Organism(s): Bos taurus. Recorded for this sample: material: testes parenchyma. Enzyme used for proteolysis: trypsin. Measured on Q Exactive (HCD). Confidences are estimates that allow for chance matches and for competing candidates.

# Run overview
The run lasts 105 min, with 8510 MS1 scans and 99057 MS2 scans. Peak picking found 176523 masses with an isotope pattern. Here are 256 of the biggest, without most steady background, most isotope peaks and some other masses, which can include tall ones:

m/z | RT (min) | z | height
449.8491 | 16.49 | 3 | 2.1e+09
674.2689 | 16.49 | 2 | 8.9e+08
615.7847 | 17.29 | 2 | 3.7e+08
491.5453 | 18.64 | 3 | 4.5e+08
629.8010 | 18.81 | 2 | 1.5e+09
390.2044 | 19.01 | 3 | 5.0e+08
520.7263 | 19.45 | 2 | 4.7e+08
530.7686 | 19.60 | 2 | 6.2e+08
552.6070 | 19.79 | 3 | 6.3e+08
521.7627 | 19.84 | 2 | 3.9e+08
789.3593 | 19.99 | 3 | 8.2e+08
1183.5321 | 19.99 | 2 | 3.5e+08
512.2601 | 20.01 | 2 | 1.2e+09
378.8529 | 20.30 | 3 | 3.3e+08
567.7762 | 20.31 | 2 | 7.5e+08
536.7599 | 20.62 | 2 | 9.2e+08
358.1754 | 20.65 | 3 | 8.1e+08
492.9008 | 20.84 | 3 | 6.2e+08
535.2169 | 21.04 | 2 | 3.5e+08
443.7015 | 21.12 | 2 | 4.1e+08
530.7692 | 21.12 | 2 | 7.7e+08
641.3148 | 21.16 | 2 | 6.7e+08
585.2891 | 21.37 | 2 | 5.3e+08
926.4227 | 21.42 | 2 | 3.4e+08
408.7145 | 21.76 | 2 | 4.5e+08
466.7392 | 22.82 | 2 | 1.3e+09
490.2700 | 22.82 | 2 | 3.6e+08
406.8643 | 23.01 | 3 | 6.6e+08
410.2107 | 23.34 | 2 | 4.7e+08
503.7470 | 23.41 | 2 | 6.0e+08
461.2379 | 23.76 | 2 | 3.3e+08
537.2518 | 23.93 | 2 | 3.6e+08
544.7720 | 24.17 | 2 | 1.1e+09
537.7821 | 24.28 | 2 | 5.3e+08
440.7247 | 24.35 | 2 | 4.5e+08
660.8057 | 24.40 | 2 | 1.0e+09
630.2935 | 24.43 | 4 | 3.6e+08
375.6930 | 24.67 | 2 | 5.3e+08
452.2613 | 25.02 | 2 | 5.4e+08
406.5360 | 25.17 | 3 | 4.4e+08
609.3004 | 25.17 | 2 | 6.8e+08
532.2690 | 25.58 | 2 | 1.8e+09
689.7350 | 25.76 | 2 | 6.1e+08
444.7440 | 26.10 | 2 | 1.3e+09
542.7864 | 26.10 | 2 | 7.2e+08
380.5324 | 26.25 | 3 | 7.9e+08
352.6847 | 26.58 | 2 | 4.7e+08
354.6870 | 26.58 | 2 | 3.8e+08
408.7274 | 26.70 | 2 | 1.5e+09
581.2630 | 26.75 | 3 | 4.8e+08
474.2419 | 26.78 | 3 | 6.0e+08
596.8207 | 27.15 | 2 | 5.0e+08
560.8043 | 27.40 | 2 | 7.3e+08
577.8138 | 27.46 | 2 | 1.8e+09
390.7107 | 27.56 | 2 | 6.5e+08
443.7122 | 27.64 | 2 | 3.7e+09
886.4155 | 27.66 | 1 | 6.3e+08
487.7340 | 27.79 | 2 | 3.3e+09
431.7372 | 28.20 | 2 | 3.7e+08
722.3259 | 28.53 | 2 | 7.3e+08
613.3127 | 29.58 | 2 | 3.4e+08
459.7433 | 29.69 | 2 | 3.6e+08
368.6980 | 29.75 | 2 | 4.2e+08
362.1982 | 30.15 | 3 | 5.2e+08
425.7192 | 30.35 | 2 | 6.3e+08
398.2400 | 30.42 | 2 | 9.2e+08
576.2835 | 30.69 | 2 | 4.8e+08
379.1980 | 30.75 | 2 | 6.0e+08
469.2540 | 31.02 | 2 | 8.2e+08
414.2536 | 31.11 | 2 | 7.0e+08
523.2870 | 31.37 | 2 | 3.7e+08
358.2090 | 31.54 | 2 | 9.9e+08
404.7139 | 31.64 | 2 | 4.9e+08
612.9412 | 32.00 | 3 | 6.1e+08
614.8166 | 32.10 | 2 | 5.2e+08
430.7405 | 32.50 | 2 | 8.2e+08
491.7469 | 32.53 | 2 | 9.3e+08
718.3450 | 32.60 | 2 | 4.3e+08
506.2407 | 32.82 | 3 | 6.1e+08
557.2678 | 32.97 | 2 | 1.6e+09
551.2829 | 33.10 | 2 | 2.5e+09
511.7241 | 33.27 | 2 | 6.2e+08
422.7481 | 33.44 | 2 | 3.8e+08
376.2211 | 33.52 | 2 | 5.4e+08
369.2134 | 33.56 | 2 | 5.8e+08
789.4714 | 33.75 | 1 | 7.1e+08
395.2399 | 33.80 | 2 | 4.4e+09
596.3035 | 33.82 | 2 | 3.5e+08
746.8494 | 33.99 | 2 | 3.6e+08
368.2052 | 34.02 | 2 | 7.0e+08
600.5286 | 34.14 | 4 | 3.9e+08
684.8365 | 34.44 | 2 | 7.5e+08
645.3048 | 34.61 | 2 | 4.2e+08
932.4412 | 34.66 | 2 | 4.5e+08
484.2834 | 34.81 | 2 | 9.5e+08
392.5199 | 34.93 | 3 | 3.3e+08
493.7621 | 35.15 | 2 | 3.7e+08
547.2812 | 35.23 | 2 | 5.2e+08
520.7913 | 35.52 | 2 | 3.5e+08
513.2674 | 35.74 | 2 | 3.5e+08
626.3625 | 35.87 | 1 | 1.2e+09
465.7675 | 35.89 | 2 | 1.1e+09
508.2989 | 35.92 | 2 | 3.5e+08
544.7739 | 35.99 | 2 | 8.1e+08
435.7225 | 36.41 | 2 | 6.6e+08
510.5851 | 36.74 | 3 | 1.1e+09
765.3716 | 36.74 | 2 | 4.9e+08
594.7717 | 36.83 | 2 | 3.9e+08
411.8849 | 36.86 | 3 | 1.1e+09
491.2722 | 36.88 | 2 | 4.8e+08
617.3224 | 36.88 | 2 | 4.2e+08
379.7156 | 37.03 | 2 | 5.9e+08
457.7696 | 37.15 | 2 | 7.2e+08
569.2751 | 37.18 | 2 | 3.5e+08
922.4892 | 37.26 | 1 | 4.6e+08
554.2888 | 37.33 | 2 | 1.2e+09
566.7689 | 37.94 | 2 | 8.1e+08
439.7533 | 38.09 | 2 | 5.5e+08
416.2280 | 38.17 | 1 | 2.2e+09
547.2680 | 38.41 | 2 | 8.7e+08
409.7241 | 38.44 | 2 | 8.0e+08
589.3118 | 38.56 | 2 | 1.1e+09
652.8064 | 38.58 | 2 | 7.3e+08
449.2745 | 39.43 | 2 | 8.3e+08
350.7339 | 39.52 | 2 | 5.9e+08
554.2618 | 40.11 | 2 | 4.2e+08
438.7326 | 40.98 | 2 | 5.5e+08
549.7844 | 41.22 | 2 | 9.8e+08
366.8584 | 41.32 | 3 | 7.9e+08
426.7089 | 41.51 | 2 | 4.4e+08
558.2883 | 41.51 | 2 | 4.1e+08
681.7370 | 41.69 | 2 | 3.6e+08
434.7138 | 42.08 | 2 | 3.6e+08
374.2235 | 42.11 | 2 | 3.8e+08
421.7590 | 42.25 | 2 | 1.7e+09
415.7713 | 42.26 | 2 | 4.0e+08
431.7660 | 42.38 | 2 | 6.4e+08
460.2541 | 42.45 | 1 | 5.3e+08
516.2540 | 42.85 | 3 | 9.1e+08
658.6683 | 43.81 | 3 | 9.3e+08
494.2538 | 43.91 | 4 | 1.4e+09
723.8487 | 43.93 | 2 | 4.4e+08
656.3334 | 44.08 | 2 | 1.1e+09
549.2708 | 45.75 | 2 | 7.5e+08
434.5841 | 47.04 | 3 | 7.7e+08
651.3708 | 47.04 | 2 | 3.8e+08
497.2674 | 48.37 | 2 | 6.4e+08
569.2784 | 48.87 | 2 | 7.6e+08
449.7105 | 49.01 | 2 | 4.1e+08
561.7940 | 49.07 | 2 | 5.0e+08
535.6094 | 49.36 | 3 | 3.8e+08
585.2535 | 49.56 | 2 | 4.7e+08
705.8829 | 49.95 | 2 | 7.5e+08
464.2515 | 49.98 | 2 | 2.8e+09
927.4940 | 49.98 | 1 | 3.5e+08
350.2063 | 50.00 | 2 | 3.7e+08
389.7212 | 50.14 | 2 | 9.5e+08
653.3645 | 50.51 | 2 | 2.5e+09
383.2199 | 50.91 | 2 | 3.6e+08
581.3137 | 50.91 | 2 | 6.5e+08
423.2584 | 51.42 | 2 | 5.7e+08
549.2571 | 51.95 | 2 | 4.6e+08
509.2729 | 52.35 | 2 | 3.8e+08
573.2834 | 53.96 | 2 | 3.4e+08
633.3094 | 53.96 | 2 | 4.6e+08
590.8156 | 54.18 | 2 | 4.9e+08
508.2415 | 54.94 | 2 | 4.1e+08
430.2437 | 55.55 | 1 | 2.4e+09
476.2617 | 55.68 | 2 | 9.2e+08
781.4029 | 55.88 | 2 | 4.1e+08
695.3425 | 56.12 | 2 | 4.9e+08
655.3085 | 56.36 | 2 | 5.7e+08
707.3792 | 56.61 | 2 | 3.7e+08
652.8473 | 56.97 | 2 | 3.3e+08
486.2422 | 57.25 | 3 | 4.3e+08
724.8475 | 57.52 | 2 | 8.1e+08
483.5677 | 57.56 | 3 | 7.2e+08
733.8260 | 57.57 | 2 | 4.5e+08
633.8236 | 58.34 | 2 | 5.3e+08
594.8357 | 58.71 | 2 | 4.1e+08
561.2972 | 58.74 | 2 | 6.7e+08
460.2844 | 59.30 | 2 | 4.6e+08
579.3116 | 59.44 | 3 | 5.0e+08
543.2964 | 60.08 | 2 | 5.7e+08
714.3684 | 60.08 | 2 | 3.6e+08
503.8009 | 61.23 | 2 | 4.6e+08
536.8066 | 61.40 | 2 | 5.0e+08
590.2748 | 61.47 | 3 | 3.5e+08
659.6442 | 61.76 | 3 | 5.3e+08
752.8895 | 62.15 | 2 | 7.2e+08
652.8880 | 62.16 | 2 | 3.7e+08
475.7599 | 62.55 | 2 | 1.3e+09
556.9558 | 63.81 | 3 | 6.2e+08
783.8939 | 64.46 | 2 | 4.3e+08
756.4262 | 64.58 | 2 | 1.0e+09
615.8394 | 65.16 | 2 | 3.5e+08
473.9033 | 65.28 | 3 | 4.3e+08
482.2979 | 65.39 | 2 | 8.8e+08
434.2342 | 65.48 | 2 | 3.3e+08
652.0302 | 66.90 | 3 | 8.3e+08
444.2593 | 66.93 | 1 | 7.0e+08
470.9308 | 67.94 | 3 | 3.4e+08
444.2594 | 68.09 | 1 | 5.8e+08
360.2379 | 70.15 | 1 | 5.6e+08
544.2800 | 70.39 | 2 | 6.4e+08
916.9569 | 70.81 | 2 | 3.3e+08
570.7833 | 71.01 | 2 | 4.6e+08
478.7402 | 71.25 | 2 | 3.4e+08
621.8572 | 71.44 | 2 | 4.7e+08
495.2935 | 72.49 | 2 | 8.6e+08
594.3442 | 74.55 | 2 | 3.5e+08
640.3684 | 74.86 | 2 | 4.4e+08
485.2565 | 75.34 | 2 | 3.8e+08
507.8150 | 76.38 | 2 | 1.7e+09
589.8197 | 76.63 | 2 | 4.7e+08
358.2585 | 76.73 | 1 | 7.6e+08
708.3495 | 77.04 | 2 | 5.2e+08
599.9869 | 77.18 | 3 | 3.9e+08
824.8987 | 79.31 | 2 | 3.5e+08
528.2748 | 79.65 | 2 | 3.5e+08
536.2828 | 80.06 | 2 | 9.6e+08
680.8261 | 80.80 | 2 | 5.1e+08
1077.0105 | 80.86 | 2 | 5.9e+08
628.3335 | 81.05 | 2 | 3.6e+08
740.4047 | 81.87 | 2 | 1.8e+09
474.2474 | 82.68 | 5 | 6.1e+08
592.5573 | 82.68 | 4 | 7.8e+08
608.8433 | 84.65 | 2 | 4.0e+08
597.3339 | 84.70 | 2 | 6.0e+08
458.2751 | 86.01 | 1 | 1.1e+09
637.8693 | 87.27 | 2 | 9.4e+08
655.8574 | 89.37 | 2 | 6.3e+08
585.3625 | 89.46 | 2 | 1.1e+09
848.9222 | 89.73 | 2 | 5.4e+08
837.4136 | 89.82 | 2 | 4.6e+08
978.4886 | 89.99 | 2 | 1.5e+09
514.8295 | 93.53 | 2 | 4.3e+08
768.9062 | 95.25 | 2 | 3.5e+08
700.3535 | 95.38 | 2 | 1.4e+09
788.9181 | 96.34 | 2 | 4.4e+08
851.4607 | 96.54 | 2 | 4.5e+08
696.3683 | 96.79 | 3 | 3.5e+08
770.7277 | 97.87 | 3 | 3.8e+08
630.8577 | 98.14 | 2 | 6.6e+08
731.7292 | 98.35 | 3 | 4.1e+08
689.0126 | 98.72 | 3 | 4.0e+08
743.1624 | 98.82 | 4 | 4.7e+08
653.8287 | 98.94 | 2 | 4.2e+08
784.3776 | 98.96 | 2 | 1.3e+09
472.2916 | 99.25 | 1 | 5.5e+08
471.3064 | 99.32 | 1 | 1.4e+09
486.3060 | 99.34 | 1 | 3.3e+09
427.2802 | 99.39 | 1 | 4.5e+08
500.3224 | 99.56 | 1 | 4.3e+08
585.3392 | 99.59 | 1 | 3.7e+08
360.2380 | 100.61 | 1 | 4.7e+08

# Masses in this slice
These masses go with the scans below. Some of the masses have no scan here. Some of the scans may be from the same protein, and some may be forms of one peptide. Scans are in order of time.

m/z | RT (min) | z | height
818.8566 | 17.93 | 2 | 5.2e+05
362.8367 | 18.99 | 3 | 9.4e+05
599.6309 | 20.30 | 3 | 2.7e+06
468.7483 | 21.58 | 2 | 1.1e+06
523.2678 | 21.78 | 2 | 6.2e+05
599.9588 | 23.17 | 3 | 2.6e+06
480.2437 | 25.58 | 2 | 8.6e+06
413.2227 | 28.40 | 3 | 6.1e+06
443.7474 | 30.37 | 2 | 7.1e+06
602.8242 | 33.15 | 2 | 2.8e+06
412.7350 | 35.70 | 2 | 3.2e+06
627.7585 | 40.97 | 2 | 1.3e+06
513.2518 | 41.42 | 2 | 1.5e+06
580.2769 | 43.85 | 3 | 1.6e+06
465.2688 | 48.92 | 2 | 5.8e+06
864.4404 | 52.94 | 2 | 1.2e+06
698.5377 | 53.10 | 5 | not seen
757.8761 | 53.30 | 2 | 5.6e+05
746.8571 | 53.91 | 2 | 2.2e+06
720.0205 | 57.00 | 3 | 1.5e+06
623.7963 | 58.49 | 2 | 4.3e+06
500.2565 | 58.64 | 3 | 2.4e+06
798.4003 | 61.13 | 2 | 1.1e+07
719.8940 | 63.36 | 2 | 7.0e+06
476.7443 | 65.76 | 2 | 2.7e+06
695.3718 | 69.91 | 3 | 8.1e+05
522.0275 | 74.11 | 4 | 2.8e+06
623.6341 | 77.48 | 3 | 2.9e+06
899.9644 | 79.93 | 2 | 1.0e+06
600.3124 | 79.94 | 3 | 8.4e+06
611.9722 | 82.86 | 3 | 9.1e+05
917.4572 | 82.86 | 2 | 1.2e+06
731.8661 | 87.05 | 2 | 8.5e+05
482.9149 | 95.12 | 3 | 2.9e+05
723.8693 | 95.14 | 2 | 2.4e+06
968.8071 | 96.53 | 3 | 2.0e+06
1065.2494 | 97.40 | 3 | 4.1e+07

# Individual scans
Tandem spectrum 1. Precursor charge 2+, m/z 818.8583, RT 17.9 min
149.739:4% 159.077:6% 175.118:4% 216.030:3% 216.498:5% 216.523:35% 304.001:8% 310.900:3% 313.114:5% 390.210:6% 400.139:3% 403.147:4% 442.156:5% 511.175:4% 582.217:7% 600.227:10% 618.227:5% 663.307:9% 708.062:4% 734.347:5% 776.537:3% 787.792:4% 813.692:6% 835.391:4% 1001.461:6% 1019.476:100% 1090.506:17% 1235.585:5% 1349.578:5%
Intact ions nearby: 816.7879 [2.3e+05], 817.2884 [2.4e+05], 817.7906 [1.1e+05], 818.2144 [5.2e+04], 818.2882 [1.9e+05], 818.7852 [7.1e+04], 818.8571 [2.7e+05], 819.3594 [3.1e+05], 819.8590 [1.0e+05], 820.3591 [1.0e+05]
Sequence: SAEN(+0.98)GSAPSTASADQSR
Confidence: very high
Peak annotations: {"175.12": "y1", "390.21": "y3", "663.31": "y6", "734.35": "y7", "835.39": "y8", "1019.48": "y10", "1090.51": "y11", "159.08": "b2", "403.15": "b4", "1001.46": "y10-H2O", "442.16": "b5-H2O", "600.23": "b7-H2O"}

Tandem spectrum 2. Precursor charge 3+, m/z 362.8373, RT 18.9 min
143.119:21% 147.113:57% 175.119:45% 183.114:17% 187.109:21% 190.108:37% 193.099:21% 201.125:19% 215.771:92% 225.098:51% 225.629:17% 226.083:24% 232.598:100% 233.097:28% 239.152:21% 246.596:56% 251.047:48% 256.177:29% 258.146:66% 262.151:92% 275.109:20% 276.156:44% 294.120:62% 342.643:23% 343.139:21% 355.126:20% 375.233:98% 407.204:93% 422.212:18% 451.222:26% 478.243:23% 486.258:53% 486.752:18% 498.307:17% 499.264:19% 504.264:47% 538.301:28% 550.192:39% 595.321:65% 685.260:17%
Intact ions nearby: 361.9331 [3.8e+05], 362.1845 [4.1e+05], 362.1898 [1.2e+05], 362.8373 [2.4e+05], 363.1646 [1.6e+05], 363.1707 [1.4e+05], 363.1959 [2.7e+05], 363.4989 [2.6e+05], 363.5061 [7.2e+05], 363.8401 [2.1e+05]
Sequence: QDE(-18.01)HGYISR
Confidence: moderate
Could also be: QD(-18.01)EHGYISR (very low)
Peak annotations under the best match: {"175.12": "y1", "262.15": "y2", "375.23": "y3", "538.30": "y4", "595.32": "y5", "422.21": "y7 2+", "355.13": "b3", "246.60": "b4 2+", "275.11": "b5 2+", "226.08": "b2-H2O"}

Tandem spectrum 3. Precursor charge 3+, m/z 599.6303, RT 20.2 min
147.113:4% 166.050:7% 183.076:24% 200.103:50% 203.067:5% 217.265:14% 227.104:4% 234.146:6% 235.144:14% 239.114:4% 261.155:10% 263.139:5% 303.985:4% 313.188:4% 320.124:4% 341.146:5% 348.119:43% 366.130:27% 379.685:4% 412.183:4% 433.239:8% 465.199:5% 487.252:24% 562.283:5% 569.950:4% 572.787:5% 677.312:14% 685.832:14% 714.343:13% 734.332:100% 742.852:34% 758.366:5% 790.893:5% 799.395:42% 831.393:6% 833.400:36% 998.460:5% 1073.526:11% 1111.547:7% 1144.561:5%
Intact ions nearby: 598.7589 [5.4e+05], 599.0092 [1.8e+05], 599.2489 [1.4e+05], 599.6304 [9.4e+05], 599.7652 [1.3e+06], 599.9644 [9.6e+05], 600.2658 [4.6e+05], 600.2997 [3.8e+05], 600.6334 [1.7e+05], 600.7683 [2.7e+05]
Sequence: AQLGGPEAGK(+57.02)SEQPENK
Confidence: moderate
Peak annotations: {"147.11": "y1", "261.16": "y2", "487.25": "y4", "831.39": "y7", "1073.53": "y9", "1144.56": "y10", "572.79": "y10 2+", "685.83": "y12 2+", "714.34": "y13 2+", "742.85": "y14 2+", "799.40": "y15 2+", "200.10": "b2", "313.19": "b3", "677.31": "y12-NH3 2+", "183.08": "b2-NH3", "227.10": "internal-PE", "341.15": "internal-PEN"}

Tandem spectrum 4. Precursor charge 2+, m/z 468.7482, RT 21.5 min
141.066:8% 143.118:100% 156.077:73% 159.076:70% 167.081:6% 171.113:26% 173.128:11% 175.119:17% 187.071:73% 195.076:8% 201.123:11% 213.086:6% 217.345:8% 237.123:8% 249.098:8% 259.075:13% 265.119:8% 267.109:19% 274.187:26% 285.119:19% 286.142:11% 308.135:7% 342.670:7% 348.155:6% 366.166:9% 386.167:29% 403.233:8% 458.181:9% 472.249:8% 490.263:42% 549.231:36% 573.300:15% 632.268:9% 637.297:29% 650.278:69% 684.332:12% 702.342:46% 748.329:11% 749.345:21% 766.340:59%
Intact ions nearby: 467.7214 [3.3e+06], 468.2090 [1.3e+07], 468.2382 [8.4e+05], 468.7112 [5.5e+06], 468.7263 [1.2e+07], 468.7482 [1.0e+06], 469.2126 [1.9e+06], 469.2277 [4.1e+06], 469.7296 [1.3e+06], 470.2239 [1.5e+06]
Sequence: (+42.01)-AHGIPSQGK
Confidence: low
Peak annotations: {"308.14": "b3"}
Looks chimeric with: GIEM(+15.99)SEVR/2 at m/z 468.73, with b2 171.11, y1 175.12, y2 274.19, y3 403.23, y4 490.26, y5 637.30, y6 766.34

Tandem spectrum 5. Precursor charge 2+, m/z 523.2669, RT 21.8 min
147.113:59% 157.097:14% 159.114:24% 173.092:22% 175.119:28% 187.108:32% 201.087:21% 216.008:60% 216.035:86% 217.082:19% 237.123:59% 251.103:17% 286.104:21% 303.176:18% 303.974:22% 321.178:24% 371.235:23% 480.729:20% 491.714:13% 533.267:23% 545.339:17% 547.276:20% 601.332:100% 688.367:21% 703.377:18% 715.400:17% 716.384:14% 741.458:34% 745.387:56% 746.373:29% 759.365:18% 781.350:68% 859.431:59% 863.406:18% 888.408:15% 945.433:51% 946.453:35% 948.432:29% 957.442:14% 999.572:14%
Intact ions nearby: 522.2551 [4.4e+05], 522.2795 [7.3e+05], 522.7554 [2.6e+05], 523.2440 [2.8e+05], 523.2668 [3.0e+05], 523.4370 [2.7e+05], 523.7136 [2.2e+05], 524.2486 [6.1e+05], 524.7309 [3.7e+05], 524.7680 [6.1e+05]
Sequence: VSNGSPSLER
Confidence: very high
Peak annotations: {"175.12": "y1", "601.33": "y5", "688.37": "y6", "745.39": "y7", "859.43": "y8", "946.45": "y9", "187.11": "b2", "159.11": "a2"}

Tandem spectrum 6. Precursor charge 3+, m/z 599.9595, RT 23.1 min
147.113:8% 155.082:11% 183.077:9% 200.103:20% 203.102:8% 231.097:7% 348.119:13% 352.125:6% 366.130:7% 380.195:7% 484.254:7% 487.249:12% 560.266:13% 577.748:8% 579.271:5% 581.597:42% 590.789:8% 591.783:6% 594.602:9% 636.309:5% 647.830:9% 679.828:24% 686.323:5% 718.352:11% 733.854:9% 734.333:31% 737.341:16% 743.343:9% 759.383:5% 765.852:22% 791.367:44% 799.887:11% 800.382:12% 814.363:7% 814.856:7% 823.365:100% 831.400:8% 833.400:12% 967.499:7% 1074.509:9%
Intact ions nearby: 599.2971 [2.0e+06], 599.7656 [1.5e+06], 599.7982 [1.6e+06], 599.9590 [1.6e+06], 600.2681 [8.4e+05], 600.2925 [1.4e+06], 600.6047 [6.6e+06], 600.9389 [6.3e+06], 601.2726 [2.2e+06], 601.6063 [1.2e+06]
Sequence: AQLGGPEAGK(+58.01)SEQPENK
Confidence: very low
Peak annotations: {"147.11": "y1", "487.25": "y4", "1074.51": "y9", "686.32": "y12 2+", "743.34": "y14 2+", "799.89": "y15 2+", "200.10": "b2", "967.50": "b10", "484.25": "b10 2+", "814.36": "y7-NH3", "734.33": "y14-H2O 2+", "791.37": "y15-NH3 2+", "183.08": "b2-NH3", "636.31": "b7-NH3", "800.38": "y15 2+ M+1"}

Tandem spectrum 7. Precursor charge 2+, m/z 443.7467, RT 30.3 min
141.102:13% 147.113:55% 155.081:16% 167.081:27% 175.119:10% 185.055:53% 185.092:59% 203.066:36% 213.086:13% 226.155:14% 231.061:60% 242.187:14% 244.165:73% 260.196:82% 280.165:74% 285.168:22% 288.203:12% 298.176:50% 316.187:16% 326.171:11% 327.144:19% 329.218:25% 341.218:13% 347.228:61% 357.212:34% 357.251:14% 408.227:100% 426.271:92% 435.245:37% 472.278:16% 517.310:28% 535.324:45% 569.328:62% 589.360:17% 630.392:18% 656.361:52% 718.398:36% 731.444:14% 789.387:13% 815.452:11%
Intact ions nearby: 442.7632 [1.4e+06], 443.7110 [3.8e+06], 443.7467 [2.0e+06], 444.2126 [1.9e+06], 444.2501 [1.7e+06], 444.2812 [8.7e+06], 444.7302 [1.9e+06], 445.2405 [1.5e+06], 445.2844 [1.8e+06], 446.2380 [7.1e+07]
Sequence: APEELTVK
Confidence: very high
Peak annotations: {"147.11": "y1", "347.23": "y3", "589.36": "y5", "718.40": "y6", "815.45": "y7", "408.23": "y7 2+", "329.22": "y3-H2O", "141.10": "a2"}

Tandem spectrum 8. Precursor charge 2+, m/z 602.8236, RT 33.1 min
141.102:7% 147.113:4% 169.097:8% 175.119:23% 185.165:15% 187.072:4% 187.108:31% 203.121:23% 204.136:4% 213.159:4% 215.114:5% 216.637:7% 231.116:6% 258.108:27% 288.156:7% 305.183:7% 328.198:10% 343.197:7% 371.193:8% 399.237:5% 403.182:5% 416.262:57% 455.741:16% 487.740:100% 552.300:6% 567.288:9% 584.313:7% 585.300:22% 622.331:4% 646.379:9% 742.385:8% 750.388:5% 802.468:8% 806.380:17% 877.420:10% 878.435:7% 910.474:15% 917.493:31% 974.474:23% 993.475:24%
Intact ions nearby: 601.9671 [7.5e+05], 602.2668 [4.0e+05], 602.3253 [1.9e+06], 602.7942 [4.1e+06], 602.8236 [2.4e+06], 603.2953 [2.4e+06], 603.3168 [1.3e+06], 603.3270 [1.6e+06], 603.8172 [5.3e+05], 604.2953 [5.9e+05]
Sequence: TK(+58.01)DGVVEITGK
Confidence: moderate
Peak annotations: {"147.11": "y1", "204.14": "y2", "305.18": "y3", "646.38": "y6", "802.47": "y8", "917.49": "y9", "552.30": "y10 2+", "288.16": "b2", "403.18": "b3", "187.11": "y2-NH3"}

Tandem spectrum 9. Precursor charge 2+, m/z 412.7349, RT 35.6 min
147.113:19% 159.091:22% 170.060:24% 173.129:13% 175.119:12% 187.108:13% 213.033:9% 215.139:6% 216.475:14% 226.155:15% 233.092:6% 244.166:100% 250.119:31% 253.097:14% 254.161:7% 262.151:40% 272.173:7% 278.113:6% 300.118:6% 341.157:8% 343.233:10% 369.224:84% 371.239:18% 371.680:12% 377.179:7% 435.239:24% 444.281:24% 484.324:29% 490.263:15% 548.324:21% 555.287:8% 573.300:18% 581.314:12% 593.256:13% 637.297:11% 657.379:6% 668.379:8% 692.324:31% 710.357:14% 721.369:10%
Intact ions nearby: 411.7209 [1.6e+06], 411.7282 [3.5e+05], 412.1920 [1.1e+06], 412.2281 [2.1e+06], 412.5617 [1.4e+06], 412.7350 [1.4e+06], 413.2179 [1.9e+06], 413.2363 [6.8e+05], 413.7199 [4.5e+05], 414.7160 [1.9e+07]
Sequence: GVLADPRP
Confidence: high
Peak annotations: {"272.17": "y2", "369.22": "y3", "555.29": "y5", "668.38": "y6", "254.16": "y2-H2O"}

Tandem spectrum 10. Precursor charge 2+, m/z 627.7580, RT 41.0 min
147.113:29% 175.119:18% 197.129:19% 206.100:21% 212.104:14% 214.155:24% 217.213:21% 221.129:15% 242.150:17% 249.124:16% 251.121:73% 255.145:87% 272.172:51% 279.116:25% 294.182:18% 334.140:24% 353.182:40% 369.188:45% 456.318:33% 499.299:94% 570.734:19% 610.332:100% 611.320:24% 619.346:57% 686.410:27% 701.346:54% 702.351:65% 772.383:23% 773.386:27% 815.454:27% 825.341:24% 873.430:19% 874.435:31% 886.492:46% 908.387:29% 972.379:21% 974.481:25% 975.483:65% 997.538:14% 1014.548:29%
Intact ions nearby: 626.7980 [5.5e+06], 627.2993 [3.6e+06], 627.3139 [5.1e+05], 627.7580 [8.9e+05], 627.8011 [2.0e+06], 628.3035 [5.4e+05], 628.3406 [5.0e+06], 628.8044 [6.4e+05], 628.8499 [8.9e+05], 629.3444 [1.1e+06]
Sequence: NPAM(+15.99)MQEMMR
Confidence: high
Peak annotations: {"175.12": "y1", "825.34": "y6", "972.38": "y7", "570.73": "y9 2+", "212.10": "b2", "255.15": "a3"}
Looks chimeric with: MFTTAPDQVDK/2 at m/z 626.80, with y1 147.11, b2 279.12, y6 701.35, y7 772.38, y8 873.43, y9 974.48

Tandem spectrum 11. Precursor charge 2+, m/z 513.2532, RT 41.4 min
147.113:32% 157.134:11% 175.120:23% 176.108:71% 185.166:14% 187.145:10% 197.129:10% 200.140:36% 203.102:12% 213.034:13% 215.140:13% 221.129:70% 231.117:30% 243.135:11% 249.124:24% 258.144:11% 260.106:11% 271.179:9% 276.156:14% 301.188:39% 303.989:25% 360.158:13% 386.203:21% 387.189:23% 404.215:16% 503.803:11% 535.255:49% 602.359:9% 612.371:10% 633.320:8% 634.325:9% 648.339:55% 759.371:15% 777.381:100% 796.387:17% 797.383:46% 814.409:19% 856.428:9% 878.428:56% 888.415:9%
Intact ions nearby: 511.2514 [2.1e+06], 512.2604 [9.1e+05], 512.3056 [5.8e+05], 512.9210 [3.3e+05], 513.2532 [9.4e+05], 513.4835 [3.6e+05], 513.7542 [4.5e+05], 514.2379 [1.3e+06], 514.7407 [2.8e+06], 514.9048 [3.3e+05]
Sequence: FTELMQEK
Confidence: very high
Peak annotations: {"147.11": "y1", "276.16": "y2", "404.22": "y3", "535.26": "y4", "648.34": "y5", "777.38": "y6", "878.43": "y7", "249.12": "b2", "258.14": "y2-H2O", "386.20": "y3-H2O", "387.19": "y3-NH3", "759.37": "y6-H2O", "360.16": "b3-H2O", "221.13": "a2", "215.14": "internal-EL-CO", "243.14": "internal-EL", "260.11": "internal-MQ"}

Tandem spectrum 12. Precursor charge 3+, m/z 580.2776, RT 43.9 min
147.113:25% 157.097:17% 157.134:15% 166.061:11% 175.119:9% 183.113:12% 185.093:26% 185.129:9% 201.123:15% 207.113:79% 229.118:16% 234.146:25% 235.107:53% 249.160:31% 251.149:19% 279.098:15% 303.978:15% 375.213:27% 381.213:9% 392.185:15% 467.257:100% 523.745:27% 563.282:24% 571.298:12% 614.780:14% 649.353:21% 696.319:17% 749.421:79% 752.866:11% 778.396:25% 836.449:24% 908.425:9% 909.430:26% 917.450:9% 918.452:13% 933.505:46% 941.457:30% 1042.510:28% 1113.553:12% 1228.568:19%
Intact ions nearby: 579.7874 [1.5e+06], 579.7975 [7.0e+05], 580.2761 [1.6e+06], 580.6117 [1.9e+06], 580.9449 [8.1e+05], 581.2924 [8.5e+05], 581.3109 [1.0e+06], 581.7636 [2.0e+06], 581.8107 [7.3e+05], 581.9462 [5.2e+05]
Sequence: no confident match

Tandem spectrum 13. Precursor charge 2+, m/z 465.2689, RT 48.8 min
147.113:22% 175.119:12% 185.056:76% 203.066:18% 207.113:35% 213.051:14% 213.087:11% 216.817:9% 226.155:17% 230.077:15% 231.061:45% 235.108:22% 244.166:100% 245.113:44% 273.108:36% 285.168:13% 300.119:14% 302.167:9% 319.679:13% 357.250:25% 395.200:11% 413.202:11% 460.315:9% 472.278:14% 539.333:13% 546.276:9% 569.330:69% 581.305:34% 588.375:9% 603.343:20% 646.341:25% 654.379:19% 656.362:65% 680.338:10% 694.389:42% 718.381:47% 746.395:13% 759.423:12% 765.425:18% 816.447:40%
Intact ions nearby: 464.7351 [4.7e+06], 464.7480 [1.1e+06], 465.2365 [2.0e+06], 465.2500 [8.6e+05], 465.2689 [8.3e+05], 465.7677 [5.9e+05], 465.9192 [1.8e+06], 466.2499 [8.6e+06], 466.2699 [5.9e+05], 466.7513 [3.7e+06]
Sequence: LGIEELQK
Confidence: high
Peak annotations: {"147.11": "y1", "646.34": "y5", "759.42": "y6", "816.45": "y7", "765.43": "b7-H2O"}

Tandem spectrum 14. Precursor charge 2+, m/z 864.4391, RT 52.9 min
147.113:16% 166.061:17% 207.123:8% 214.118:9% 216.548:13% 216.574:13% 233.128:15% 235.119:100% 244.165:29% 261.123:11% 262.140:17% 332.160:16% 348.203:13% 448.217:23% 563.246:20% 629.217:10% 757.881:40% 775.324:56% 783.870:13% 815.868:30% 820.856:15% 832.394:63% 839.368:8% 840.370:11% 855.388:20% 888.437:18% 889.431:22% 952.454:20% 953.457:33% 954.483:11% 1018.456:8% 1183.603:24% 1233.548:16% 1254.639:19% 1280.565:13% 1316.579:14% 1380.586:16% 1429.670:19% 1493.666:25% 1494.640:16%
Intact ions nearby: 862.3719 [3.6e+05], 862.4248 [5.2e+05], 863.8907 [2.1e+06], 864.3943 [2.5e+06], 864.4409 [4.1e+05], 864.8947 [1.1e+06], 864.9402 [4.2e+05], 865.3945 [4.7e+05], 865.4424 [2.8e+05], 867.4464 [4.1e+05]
Sequence: VNPYAGGDGLQNNLAPK
Confidence: high
Peak annotations: {"147.11": "y1", "244.17": "y2", "1183.60": "y12", "1254.64": "y13", "757.88": "y15 2+", "214.12": "b2"}

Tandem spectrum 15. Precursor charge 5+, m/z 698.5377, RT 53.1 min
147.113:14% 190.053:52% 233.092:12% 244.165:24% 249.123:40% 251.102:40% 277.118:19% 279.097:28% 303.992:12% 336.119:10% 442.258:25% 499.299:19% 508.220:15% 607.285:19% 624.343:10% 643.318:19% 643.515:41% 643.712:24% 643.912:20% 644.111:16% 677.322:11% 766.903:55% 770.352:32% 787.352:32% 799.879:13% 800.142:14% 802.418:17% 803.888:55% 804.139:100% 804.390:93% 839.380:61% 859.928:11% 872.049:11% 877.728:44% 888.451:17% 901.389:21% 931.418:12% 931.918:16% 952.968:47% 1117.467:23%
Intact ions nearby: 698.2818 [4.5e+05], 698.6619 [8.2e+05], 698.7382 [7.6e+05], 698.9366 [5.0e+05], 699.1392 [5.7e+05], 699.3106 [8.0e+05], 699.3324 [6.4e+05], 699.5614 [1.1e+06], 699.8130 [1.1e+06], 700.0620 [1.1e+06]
Sequence: unidentified

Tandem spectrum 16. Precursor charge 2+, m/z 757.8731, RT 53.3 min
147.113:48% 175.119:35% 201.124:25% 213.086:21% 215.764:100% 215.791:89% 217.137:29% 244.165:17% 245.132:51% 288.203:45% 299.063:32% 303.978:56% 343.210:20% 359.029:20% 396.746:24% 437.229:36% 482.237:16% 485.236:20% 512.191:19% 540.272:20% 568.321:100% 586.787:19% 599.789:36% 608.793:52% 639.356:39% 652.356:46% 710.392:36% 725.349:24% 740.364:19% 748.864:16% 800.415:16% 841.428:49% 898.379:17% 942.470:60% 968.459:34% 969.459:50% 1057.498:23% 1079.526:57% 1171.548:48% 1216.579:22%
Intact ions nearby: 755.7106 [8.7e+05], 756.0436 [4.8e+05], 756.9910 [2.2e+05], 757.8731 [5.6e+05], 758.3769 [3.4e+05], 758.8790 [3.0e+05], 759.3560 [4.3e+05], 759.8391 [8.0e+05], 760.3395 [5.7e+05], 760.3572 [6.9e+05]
Sequence: MLVNSEMAAPGAPAR
Confidence: very high
Peak annotations: {"175.12": "y1", "343.21": "y3", "568.32": "y6", "639.36": "y7", "710.39": "y8", "841.43": "y9", "1057.50": "y11", "1171.55": "y12", "245.13": "b2", "217.14": "a2", "748.86": "precursor-H2O 2+"}

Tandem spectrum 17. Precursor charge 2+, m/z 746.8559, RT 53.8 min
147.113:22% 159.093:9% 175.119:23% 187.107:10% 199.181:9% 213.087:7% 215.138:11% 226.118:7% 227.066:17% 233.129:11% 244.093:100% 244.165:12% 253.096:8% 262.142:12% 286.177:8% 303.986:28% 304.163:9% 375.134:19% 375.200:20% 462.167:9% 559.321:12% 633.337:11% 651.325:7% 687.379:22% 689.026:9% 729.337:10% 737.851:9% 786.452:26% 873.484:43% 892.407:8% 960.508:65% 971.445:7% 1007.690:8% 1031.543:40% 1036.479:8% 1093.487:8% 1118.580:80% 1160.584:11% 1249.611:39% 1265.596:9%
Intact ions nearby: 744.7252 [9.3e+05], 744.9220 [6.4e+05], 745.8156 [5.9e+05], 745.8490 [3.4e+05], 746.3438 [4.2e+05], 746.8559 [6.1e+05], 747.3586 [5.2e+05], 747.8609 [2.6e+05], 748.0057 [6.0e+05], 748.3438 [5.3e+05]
Sequence: DQMSASSVQALAER
Confidence: very high
Peak annotations: {"175.12": "y1", "304.16": "y2", "375.20": "y3", "559.32": "y5", "687.38": "y6", "786.45": "y7", "873.48": "y8", "960.51": "y9", "1031.54": "y10", "1118.58": "y11", "1249.61": "y12", "244.09": "b2", "375.13": "b3", "462.17": "b4", "227.07": "b2-NH3", "737.85": "precursor-H2O 2+", "187.11": "internal-SV"}

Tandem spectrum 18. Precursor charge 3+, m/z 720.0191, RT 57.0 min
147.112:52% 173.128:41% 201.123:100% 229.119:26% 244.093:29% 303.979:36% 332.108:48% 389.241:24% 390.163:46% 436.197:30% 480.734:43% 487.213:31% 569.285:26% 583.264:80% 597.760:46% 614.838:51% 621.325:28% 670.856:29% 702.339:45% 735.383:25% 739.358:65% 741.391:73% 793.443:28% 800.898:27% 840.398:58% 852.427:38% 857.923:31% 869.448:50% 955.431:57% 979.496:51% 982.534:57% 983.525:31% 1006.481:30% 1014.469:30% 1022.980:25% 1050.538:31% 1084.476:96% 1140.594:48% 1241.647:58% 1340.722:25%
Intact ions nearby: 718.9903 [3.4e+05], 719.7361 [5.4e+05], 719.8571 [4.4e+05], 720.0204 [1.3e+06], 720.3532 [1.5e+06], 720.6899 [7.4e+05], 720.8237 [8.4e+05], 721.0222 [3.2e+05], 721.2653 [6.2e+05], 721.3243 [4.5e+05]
Sequence: LSNENMEVTSALQSEQHIK
Confidence: very high
Peak annotations: {"147.11": "y1", "741.39": "y6", "869.45": "y7", "982.53": "y8", "1140.59": "y10", "1241.65": "y11", "621.33": "y11 2+", "1340.72": "y12", "670.86": "y12 2+", "735.38": "y13 2+", "800.90": "y14 2+", "857.92": "y15 2+", "1022.98": "y18 2+", "201.12": "b2", "1006.48": "b18 2+", "852.43": "y7-NH3", "1014.47": "y18-NH3 2+", "173.13": "a2", "244.09": "internal-NE"}
Looks chimeric with: DLQEDTGVFTC(+57.02)R/2 at m/z 720.82, with b2 229.12, y3 436.20, y4 583.26, y6 739.36, y7 840.40, y8 955.43, y9 1084.48

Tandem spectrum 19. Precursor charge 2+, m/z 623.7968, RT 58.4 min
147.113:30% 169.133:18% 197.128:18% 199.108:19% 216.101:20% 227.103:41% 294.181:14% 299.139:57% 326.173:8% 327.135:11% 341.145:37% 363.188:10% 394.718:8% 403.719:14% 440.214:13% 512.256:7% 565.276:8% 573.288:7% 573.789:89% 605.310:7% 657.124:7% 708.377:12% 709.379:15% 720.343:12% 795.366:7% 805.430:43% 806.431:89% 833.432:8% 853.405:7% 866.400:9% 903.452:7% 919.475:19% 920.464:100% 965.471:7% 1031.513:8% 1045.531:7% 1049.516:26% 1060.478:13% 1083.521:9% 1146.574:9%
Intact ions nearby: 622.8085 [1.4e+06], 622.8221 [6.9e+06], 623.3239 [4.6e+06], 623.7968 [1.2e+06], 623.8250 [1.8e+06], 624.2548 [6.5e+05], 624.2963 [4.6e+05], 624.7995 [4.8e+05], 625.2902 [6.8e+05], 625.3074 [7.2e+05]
Sequence: YYSLDELSEK
Confidence: very high
Peak annotations: {"147.11": "y1", "363.19": "y3", "605.31": "y5", "720.34": "y6", "833.43": "y7", "920.46": "y8", "1083.52": "y9", "327.14": "b2", "866.40": "b7-H2O", "299.14": "a2"}
Looks chimeric with: VPENPPSMVFK/2 at m/z 622.82, with b2 197.13, y2 294.18, b3 326.17, b4 440.21, y6 708.38, y7 805.43, y8 919.48

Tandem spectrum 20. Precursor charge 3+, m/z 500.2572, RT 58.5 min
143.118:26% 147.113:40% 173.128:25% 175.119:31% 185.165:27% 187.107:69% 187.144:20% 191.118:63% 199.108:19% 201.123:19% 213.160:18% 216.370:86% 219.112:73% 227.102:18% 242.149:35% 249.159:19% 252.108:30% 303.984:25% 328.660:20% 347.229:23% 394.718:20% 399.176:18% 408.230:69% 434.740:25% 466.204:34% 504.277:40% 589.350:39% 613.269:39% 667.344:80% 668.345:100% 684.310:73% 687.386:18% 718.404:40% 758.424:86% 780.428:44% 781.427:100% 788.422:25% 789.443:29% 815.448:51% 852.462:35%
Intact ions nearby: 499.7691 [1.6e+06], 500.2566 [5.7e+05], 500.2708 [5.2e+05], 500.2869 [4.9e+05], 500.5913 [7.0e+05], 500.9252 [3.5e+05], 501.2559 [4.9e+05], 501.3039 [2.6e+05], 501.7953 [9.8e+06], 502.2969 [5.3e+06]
Against scan 7, the neutral mass is about 612.27 Da heavier. Recurring here: scan 7's y1, y3, y5, y6, y7 and y7 2+.
Sequence: DVNHFAPEELTVK
Confidence: very high
Peak annotations: {"147.11": "y1", "347.23": "y3", "589.35": "y5", "718.40": "y6", "815.45": "y7", "408.23": "y7 2+", "466.20": "b4", "613.27": "b5", "684.31": "b6", "434.74": "y8-H2O 2+", "187.11": "a2", "399.18": "internal-NHF"}

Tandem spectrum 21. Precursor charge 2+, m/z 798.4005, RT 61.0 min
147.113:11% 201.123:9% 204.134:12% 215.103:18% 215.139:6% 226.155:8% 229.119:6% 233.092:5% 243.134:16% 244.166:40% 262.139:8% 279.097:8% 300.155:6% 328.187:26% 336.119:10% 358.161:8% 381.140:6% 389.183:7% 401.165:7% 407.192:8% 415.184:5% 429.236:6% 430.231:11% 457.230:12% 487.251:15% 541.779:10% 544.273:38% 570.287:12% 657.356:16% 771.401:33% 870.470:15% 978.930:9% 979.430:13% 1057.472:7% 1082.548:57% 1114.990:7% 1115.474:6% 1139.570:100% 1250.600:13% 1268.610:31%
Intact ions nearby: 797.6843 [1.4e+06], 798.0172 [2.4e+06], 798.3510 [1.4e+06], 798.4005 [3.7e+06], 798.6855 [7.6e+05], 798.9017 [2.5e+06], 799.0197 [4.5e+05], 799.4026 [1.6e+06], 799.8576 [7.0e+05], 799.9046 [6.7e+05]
Sequence: VDIEGPDVNLGGPEGK
Confidence: moderate
Peak annotations: {"147.11": "y1", "204.13": "y2", "430.23": "y4", "487.25": "y5", "544.27": "y6", "657.36": "y7", "771.40": "y8", "870.47": "y9", "1082.55": "y11", "541.78": "y11 2+", "1139.57": "y12", "570.29": "y12 2+", "1268.61": "y13", "215.10": "b2", "328.19": "b3", "457.23": "b4", "1250.60": "y13-H2O", "429.24": "a4", "201.12": "internal-DI-CO", "215.14": "internal-IE-CO", "229.12": "internal-DI", "243.13": "internal-IE", "300.16": "internal-IEG", "358.16": "internal-DIE", "415.18": "internal-DIEG"}

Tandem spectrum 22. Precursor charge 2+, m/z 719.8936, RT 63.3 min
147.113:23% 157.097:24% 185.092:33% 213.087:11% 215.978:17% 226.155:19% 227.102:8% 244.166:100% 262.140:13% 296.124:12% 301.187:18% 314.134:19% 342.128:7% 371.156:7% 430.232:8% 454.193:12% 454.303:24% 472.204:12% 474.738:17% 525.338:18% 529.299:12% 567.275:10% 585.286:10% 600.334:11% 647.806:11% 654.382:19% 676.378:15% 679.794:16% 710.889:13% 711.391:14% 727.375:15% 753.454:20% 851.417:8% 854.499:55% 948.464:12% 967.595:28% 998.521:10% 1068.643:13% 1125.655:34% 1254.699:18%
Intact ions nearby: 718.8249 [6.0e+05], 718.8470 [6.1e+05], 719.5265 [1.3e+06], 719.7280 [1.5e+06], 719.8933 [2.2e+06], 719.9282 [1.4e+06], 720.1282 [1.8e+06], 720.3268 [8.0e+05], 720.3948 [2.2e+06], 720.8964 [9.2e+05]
Sequence: SPEGTLTVEAPLPK
Confidence: very high
Peak annotations: {"147.11": "y1", "244.17": "y2", "454.30": "y4", "525.34": "y5", "654.38": "y6", "753.45": "y7", "854.50": "y8", "1125.66": "y11", "1254.70": "y12", "676.38": "y13 2+", "185.09": "b2", "314.13": "b3", "371.16": "b4", "472.20": "b5", "585.29": "b6", "226.16": "y2-H2O", "296.12": "b3-H2O", "454.19": "b5-H2O", "567.28": "b6-H2O", "157.10": "a2", "710.89": "precursor-H2O 2+", "227.10": "internal-PE", "711.39": "precursor-H2O 2+ M+1"}

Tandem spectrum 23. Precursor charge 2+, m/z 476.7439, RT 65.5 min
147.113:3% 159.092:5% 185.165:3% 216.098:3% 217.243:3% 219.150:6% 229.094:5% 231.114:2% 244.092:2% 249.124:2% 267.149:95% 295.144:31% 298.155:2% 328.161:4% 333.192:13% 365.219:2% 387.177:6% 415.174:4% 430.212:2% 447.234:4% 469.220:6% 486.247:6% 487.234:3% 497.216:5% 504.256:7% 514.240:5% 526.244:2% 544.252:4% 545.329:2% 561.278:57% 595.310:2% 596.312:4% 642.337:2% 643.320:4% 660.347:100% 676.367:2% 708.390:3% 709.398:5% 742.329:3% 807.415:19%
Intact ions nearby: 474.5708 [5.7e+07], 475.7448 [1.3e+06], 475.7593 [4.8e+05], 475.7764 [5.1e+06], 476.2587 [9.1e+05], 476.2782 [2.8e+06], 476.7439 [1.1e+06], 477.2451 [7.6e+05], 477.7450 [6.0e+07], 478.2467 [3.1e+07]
Sequence: EFMADLVK
Confidence: high
Peak annotations: {"147.11": "y1", "545.33": "y5", "676.37": "y6", "249.12": "a2"}

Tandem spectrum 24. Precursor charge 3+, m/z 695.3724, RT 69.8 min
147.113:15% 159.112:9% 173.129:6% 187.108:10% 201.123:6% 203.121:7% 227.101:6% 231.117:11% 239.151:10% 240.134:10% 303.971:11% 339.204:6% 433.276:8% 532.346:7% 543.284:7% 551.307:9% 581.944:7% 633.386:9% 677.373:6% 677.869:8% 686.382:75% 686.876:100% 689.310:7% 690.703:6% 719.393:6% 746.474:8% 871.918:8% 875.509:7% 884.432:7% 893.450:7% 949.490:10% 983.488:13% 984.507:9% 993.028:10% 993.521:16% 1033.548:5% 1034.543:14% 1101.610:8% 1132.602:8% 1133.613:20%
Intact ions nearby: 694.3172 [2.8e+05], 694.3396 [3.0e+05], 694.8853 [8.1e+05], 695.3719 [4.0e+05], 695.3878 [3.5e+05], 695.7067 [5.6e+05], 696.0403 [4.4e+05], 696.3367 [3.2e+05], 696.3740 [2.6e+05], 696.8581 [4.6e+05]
Sequence: VSLDVNHFAPEELTVK(+57.02)TK
Confidence: moderate
Peak annotations: {"147.11": "y1", "433.28": "y3", "532.35": "y4", "633.39": "y5", "746.47": "y6", "875.51": "y7", "1101.61": "y9", "551.31": "y9 2+", "949.49": "y16 2+", "993.03": "y17 2+", "187.11": "b2", "983.49": "b9", "884.43": "y15-NH3 2+", "984.51": "y17-NH3 2+", "159.11": "a2", "993.52": "y17 2+ M+1"}

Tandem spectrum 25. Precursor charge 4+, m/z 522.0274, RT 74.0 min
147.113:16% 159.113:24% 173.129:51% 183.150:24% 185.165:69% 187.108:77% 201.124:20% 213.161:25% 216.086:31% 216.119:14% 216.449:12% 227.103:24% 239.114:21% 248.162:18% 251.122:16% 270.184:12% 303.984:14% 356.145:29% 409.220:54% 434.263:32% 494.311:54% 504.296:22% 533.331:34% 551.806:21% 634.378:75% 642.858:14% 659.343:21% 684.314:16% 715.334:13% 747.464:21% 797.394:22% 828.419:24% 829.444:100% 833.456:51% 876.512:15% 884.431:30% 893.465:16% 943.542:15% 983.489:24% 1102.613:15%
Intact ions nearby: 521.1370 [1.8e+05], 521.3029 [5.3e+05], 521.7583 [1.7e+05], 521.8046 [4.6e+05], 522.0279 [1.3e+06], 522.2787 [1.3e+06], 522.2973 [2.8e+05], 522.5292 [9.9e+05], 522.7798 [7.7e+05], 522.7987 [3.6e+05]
Sequence: VSLDVNHFAPEELTVK(+58.01)TK
Confidence: moderate
Peak annotations: {"147.11": "y1", "248.16": "y2", "434.26": "y3", "533.33": "y4", "634.38": "y5", "747.46": "y6", "876.51": "y7", "1102.61": "y9", "551.81": "y9 2+", "893.47": "y15 2+", "187.11": "b2", "983.49": "b9", "159.11": "a2", "356.15": "internal-PEE"}

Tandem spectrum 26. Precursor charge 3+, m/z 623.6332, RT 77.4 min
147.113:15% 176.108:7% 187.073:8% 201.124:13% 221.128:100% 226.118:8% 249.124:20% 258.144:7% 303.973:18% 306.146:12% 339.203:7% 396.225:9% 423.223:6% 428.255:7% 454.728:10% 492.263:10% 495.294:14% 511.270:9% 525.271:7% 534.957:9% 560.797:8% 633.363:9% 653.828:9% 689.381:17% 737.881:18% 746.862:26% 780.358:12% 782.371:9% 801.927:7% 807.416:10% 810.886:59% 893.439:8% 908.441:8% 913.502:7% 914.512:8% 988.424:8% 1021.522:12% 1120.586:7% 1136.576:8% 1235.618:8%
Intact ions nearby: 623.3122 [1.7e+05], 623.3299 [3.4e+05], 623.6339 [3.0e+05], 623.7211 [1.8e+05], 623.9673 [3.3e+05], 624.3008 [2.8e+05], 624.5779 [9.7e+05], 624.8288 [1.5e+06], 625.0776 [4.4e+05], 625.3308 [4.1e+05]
Sequence: unidentified

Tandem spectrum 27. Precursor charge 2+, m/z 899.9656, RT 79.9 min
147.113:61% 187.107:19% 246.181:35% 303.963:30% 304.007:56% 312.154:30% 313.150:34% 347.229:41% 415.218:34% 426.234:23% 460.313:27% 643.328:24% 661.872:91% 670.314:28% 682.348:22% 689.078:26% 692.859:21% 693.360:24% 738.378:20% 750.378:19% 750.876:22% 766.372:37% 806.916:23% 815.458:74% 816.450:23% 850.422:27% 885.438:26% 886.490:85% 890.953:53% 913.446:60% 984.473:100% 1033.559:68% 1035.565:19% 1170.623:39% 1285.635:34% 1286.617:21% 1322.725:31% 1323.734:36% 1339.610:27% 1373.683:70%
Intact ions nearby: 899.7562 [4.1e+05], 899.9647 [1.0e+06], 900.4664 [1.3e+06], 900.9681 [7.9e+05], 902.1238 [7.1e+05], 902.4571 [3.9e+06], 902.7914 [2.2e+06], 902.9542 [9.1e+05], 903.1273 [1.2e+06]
Compared with scan 20, the neutral mass is about 300.17 Da heavier. Recurring here: scan 20's y1, y3 and y7. Moved by the same mass: that scan's b4 to 766.37 (b7 here), b5 to 913.45 (b8 here), b6 to 984.47 (b9 here).
Sequence: VSLDVN(+0.98)HFAPEELTVK
Confidence: very high
Peak annotations: {"147.11": "y1", "246.18": "y2", "347.23": "y3", "460.31": "y4", "815.46": "y7", "886.49": "y8", "1033.56": "y9", "1170.62": "y10", "1285.64": "y11", "643.33": "y11 2+", "692.86": "y12 2+", "750.38": "y13 2+", "806.92": "y14 2+", "850.42": "y15 2+", "187.11": "b2", "415.22": "b4", "766.37": "b7", "913.45": "b8", "984.47": "b9", "1339.61": "b12", "670.31": "b12 2+", "738.38": "a7", "890.95": "precursor-H2O 2+", "693.36": "y12 2+ M+1", "750.88": "y13 2+ M+1"}

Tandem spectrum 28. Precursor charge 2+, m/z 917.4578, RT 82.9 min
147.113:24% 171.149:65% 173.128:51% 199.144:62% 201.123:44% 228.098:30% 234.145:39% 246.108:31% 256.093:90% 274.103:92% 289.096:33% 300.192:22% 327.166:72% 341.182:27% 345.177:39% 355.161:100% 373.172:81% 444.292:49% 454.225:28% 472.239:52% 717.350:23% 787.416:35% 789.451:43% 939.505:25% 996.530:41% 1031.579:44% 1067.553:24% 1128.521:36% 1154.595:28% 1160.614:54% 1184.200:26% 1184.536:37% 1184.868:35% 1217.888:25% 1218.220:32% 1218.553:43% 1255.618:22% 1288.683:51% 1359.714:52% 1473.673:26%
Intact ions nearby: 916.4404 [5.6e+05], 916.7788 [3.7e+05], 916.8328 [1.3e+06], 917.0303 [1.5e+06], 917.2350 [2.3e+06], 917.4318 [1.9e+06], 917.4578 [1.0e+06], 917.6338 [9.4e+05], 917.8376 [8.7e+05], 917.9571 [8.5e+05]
Sequence: SVC(+57.02)QAQELETSLAELR
Confidence: high
Peak annotations: {"789.45": "y7", "1031.58": "y9", "1160.61": "y10", "1288.68": "y11", "1359.71": "y12"}

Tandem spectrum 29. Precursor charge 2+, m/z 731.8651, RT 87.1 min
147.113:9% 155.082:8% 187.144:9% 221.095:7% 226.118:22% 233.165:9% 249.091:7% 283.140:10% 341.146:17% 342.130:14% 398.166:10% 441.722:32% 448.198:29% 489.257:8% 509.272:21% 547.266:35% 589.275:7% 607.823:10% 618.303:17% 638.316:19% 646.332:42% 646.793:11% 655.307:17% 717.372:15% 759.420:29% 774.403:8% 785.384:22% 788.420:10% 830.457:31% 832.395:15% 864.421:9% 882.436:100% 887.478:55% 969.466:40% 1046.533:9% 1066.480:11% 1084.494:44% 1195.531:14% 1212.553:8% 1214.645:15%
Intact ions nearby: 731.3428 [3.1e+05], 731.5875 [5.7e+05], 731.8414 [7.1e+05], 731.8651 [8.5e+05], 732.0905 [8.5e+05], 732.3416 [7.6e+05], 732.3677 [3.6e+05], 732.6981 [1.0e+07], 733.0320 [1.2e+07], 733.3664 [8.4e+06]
Sequence: M(+15.99)TPATELDAWLAK
Confidence: high
Peak annotations: {"147.11": "y1", "1214.65": "y11", "607.82": "y11 2+", "249.09": "b2", "221.10": "a2"}
Looks chimeric with: YFHVVIAGPQDSPFEGGTFK/3 at m/z 732.70, with b3 448.20, y5 509.27, b4 547.27, y6 638.32, b5 646.33, b6 759.42, y7 785.38, b7 830.46, y8 882.44, b8 887.48, y9 969.47, y10 1084.49, y11 1212.55

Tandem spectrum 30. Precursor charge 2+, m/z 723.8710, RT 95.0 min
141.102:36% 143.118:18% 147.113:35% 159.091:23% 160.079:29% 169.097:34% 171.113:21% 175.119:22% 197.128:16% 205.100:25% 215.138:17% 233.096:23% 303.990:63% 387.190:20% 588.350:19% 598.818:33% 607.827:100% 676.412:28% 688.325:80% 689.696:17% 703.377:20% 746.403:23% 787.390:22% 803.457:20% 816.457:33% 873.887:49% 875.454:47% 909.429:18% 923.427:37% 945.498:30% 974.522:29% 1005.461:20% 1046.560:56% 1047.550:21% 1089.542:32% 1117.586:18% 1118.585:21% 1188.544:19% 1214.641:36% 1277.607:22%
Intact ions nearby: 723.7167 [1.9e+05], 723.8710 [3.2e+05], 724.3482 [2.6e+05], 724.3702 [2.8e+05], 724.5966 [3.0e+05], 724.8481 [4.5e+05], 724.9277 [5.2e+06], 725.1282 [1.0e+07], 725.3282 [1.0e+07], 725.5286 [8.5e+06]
Compared with scan 29, the neutral mass is about 15.99 Da lighter. The peaks in common include scan 29's y1, y11 and y11 2+. Moved by the same mass: that scan's b2 to 233.10.
Sequence: MTPATELDAWLAK
Confidence: very high
Peak annotations: {"147.11": "y1", "588.35": "y5", "703.38": "y6", "816.46": "y7", "945.50": "y8", "1046.56": "y9", "1117.59": "y10", "1214.64": "y11", "607.83": "y11 2+", "233.10": "b2", "598.82": "y11-H2O 2+", "205.10": "a2", "159.09": "imm W", "1118.59": "y10 M+1"}

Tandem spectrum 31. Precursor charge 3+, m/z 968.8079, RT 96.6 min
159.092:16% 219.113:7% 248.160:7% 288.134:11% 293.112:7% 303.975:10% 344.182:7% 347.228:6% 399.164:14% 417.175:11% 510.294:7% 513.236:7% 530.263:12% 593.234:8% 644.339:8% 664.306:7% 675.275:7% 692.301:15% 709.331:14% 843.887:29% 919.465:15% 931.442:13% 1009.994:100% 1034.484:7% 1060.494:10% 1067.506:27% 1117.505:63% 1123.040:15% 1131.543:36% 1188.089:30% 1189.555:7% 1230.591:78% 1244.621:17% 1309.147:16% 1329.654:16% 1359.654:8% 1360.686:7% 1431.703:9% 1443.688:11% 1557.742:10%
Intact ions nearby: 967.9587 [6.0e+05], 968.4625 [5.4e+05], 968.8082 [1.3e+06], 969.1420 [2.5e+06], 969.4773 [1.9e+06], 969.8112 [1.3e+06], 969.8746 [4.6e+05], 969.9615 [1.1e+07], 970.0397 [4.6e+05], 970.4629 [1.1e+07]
Sequence: WTELLQDPSTATREEIDWTTNELR
Confidence: high
Peak annotations: {"919.47": "y7", "1034.48": "y8", "1009.99": "y17 2+", "1067.51": "y18 2+", "1131.54": "y19 2+", "1188.09": "y20 2+", "1244.62": "y21 2+", "1309.15": "y22 2+", "1359.65": "y23 2+", "288.13": "b2", "417.18": "b3", "530.26": "b4", "1123.04": "y19-NH3 2+", "399.16": "b3-H2O", "344.18": "internal-TEL", "159.09": "imm W"}

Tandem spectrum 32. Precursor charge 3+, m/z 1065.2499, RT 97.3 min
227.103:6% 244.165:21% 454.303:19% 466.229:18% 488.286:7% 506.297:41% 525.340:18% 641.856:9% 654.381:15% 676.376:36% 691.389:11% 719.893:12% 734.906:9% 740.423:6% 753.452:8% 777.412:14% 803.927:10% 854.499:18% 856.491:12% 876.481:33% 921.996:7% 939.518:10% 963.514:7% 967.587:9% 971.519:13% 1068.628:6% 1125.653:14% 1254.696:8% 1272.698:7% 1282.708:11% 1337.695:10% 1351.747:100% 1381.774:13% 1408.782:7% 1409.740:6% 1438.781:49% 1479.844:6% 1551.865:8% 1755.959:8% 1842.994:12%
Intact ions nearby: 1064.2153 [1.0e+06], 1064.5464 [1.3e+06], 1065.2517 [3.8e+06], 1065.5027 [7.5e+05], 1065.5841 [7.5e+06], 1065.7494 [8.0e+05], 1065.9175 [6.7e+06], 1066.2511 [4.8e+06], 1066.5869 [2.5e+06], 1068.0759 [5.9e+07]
Relative to scan 22, this peptide measures about 1754.96 Da heavier. Recurring here: scan 22's y4, y5, y6, y7, y8, y11, y12 and y13 2+.
Sequence: KYTLPPGVDPTLVSSSLSPEGTLTVEAPLPK
Confidence: very high
Peak annotations: {"244.17": "y2", "454.30": "y4", "525.34": "y5", "654.38": "y6", "753.45": "y7", "854.50": "y8", "967.59": "y9", "1068.63": "y10", "1125.65": "y11", "1254.70": "y12", "1351.75": "y13", "676.38": "y13 2+", "1438.78": "y14", "719.89": "y14 2+", "1551.87": "y15", "506.30": "b4", "856.49": "b8", "971.52": "b9", "1282.71": "b12", "641.86": "b12 2+", "1381.77": "b13", "691.39": "b13 2+", "734.91": "b14 2+", "1755.96": "b17", "1842.99": "b18", "922.00": "b18 2+", "488.29": "b4-H2O", "227.10": "internal-PE", "466.23": "internal-PPGVD"}

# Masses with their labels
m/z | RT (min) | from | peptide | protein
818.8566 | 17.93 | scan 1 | SAEN(+0.98)GSAPSTASADQSR | RNF126
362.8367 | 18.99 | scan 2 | QDE(-18.01)HGYISR (site uncertain) | HSPB1
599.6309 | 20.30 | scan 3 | AQLGGPEAGK(+57.02)SEQPENK (uncertain) | HSPB1, if the peptide is right
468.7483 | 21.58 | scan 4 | (+42.01)-AHGIPSQGK (uncertain) | MPPED2, if the peptide is right
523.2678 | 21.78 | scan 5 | VSNGSPSLER | CDKN1B
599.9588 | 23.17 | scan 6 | AQLGGPEAGK(+58.01)SEQPENK (only a guess) | HSPB1, if the peptide is right
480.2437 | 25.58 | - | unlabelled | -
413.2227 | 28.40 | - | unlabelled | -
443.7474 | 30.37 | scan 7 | APEELTVK | HSPB1
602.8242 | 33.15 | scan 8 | TK(+58.01)DGVVEITGK (uncertain) | HSPB1, if the peptide is right
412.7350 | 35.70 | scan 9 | GVLADPRP | UTF1
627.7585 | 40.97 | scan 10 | NPAM(+15.99)MQEMMR | UBQLN1
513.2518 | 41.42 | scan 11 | FTELMQEK | GOLGA2
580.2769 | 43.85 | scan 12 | unlabelled | -
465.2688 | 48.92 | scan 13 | LGIEELQK | GOLGA2
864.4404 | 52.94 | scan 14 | VNPYAGGDGLQNNLAPK | PLXDC1
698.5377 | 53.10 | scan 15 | unlabelled | -
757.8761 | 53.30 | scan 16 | MLVNSEMAAPGAPAR | MAGED4
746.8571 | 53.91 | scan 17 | DQMSASSVQALAER | STX6
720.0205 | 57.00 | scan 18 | LSNENMEVTSALQSEQHIK | GOLGA2
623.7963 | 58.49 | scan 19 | YYSLDELSEK | CPPED1
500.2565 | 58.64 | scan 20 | DVNHFAPEELTVK | HSPB1
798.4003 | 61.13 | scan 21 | VDIEGPDVNLGGPEGK (uncertain) | -
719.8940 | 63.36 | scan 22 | SPEGTLTVEAPLPK | HSPB1
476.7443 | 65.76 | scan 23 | EFMADLVK | MPPED2
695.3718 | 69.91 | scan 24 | VSLDVNHFAPEELTVK(+57.02)TK (uncertain) | HSPB1, if the peptide is right
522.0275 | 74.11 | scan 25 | VSLDVNHFAPEELTVK(+58.01)TK (uncertain) | HSPB1, if the peptide is right
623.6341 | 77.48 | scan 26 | unlabelled | -
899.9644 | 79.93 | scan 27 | VSLDVN(+0.98)HFAPEELTVK | HSPB1
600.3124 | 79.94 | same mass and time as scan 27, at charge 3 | VSLDVN(+0.98)HFAPEELTVK | HSPB1
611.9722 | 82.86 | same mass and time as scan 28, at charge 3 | SVC(+57.02)QAQELETSLAELR | GOLGA2
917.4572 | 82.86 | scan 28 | SVC(+57.02)QAQELETSLAELR | GOLGA2
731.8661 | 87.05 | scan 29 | M(+15.99)TPATELDAWLAK | UPF0696 protein C11orf68 homolog (A4IFA8)
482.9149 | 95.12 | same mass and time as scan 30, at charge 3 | MTPATELDAWLAK | UPF0696 protein C11orf68 homolog (A4IFA8)
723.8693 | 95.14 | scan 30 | MTPATELDAWLAK | UPF0696 protein C11orf68 homolog (A4IFA8)
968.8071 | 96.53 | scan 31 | WTELLQDPSTATREEIDWTTNELR | STX6
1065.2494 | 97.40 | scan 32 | KYTLPPGVDPTLVSSSLSPEGTLTVEAPLPK | HSPB1

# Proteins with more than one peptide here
- Scans 2, 7, 20, 22, 27 and 32: 6 peptides of Heat shock protein beta-1 (HSPB1, Q3T149). These scans cover residues 93-108, 124-132 and 137-167 of its 201 residues. Scans 3, 6, 8, 24 and 25 may belong here too.
- Scans 11, 13, 18 and 28: 4 peptides of Golgin A2 (GOLGA2, A0A3Q1LTM9). These scans cover residues 367-374, 461-476, 592-610 and 843-850 of its 1032 residues.
- Scans 17 and 31: 2 peptides of STX6 protein (STX6, A2VE18). These scans cover residues 28-51 and 104-117 of its 255 residues.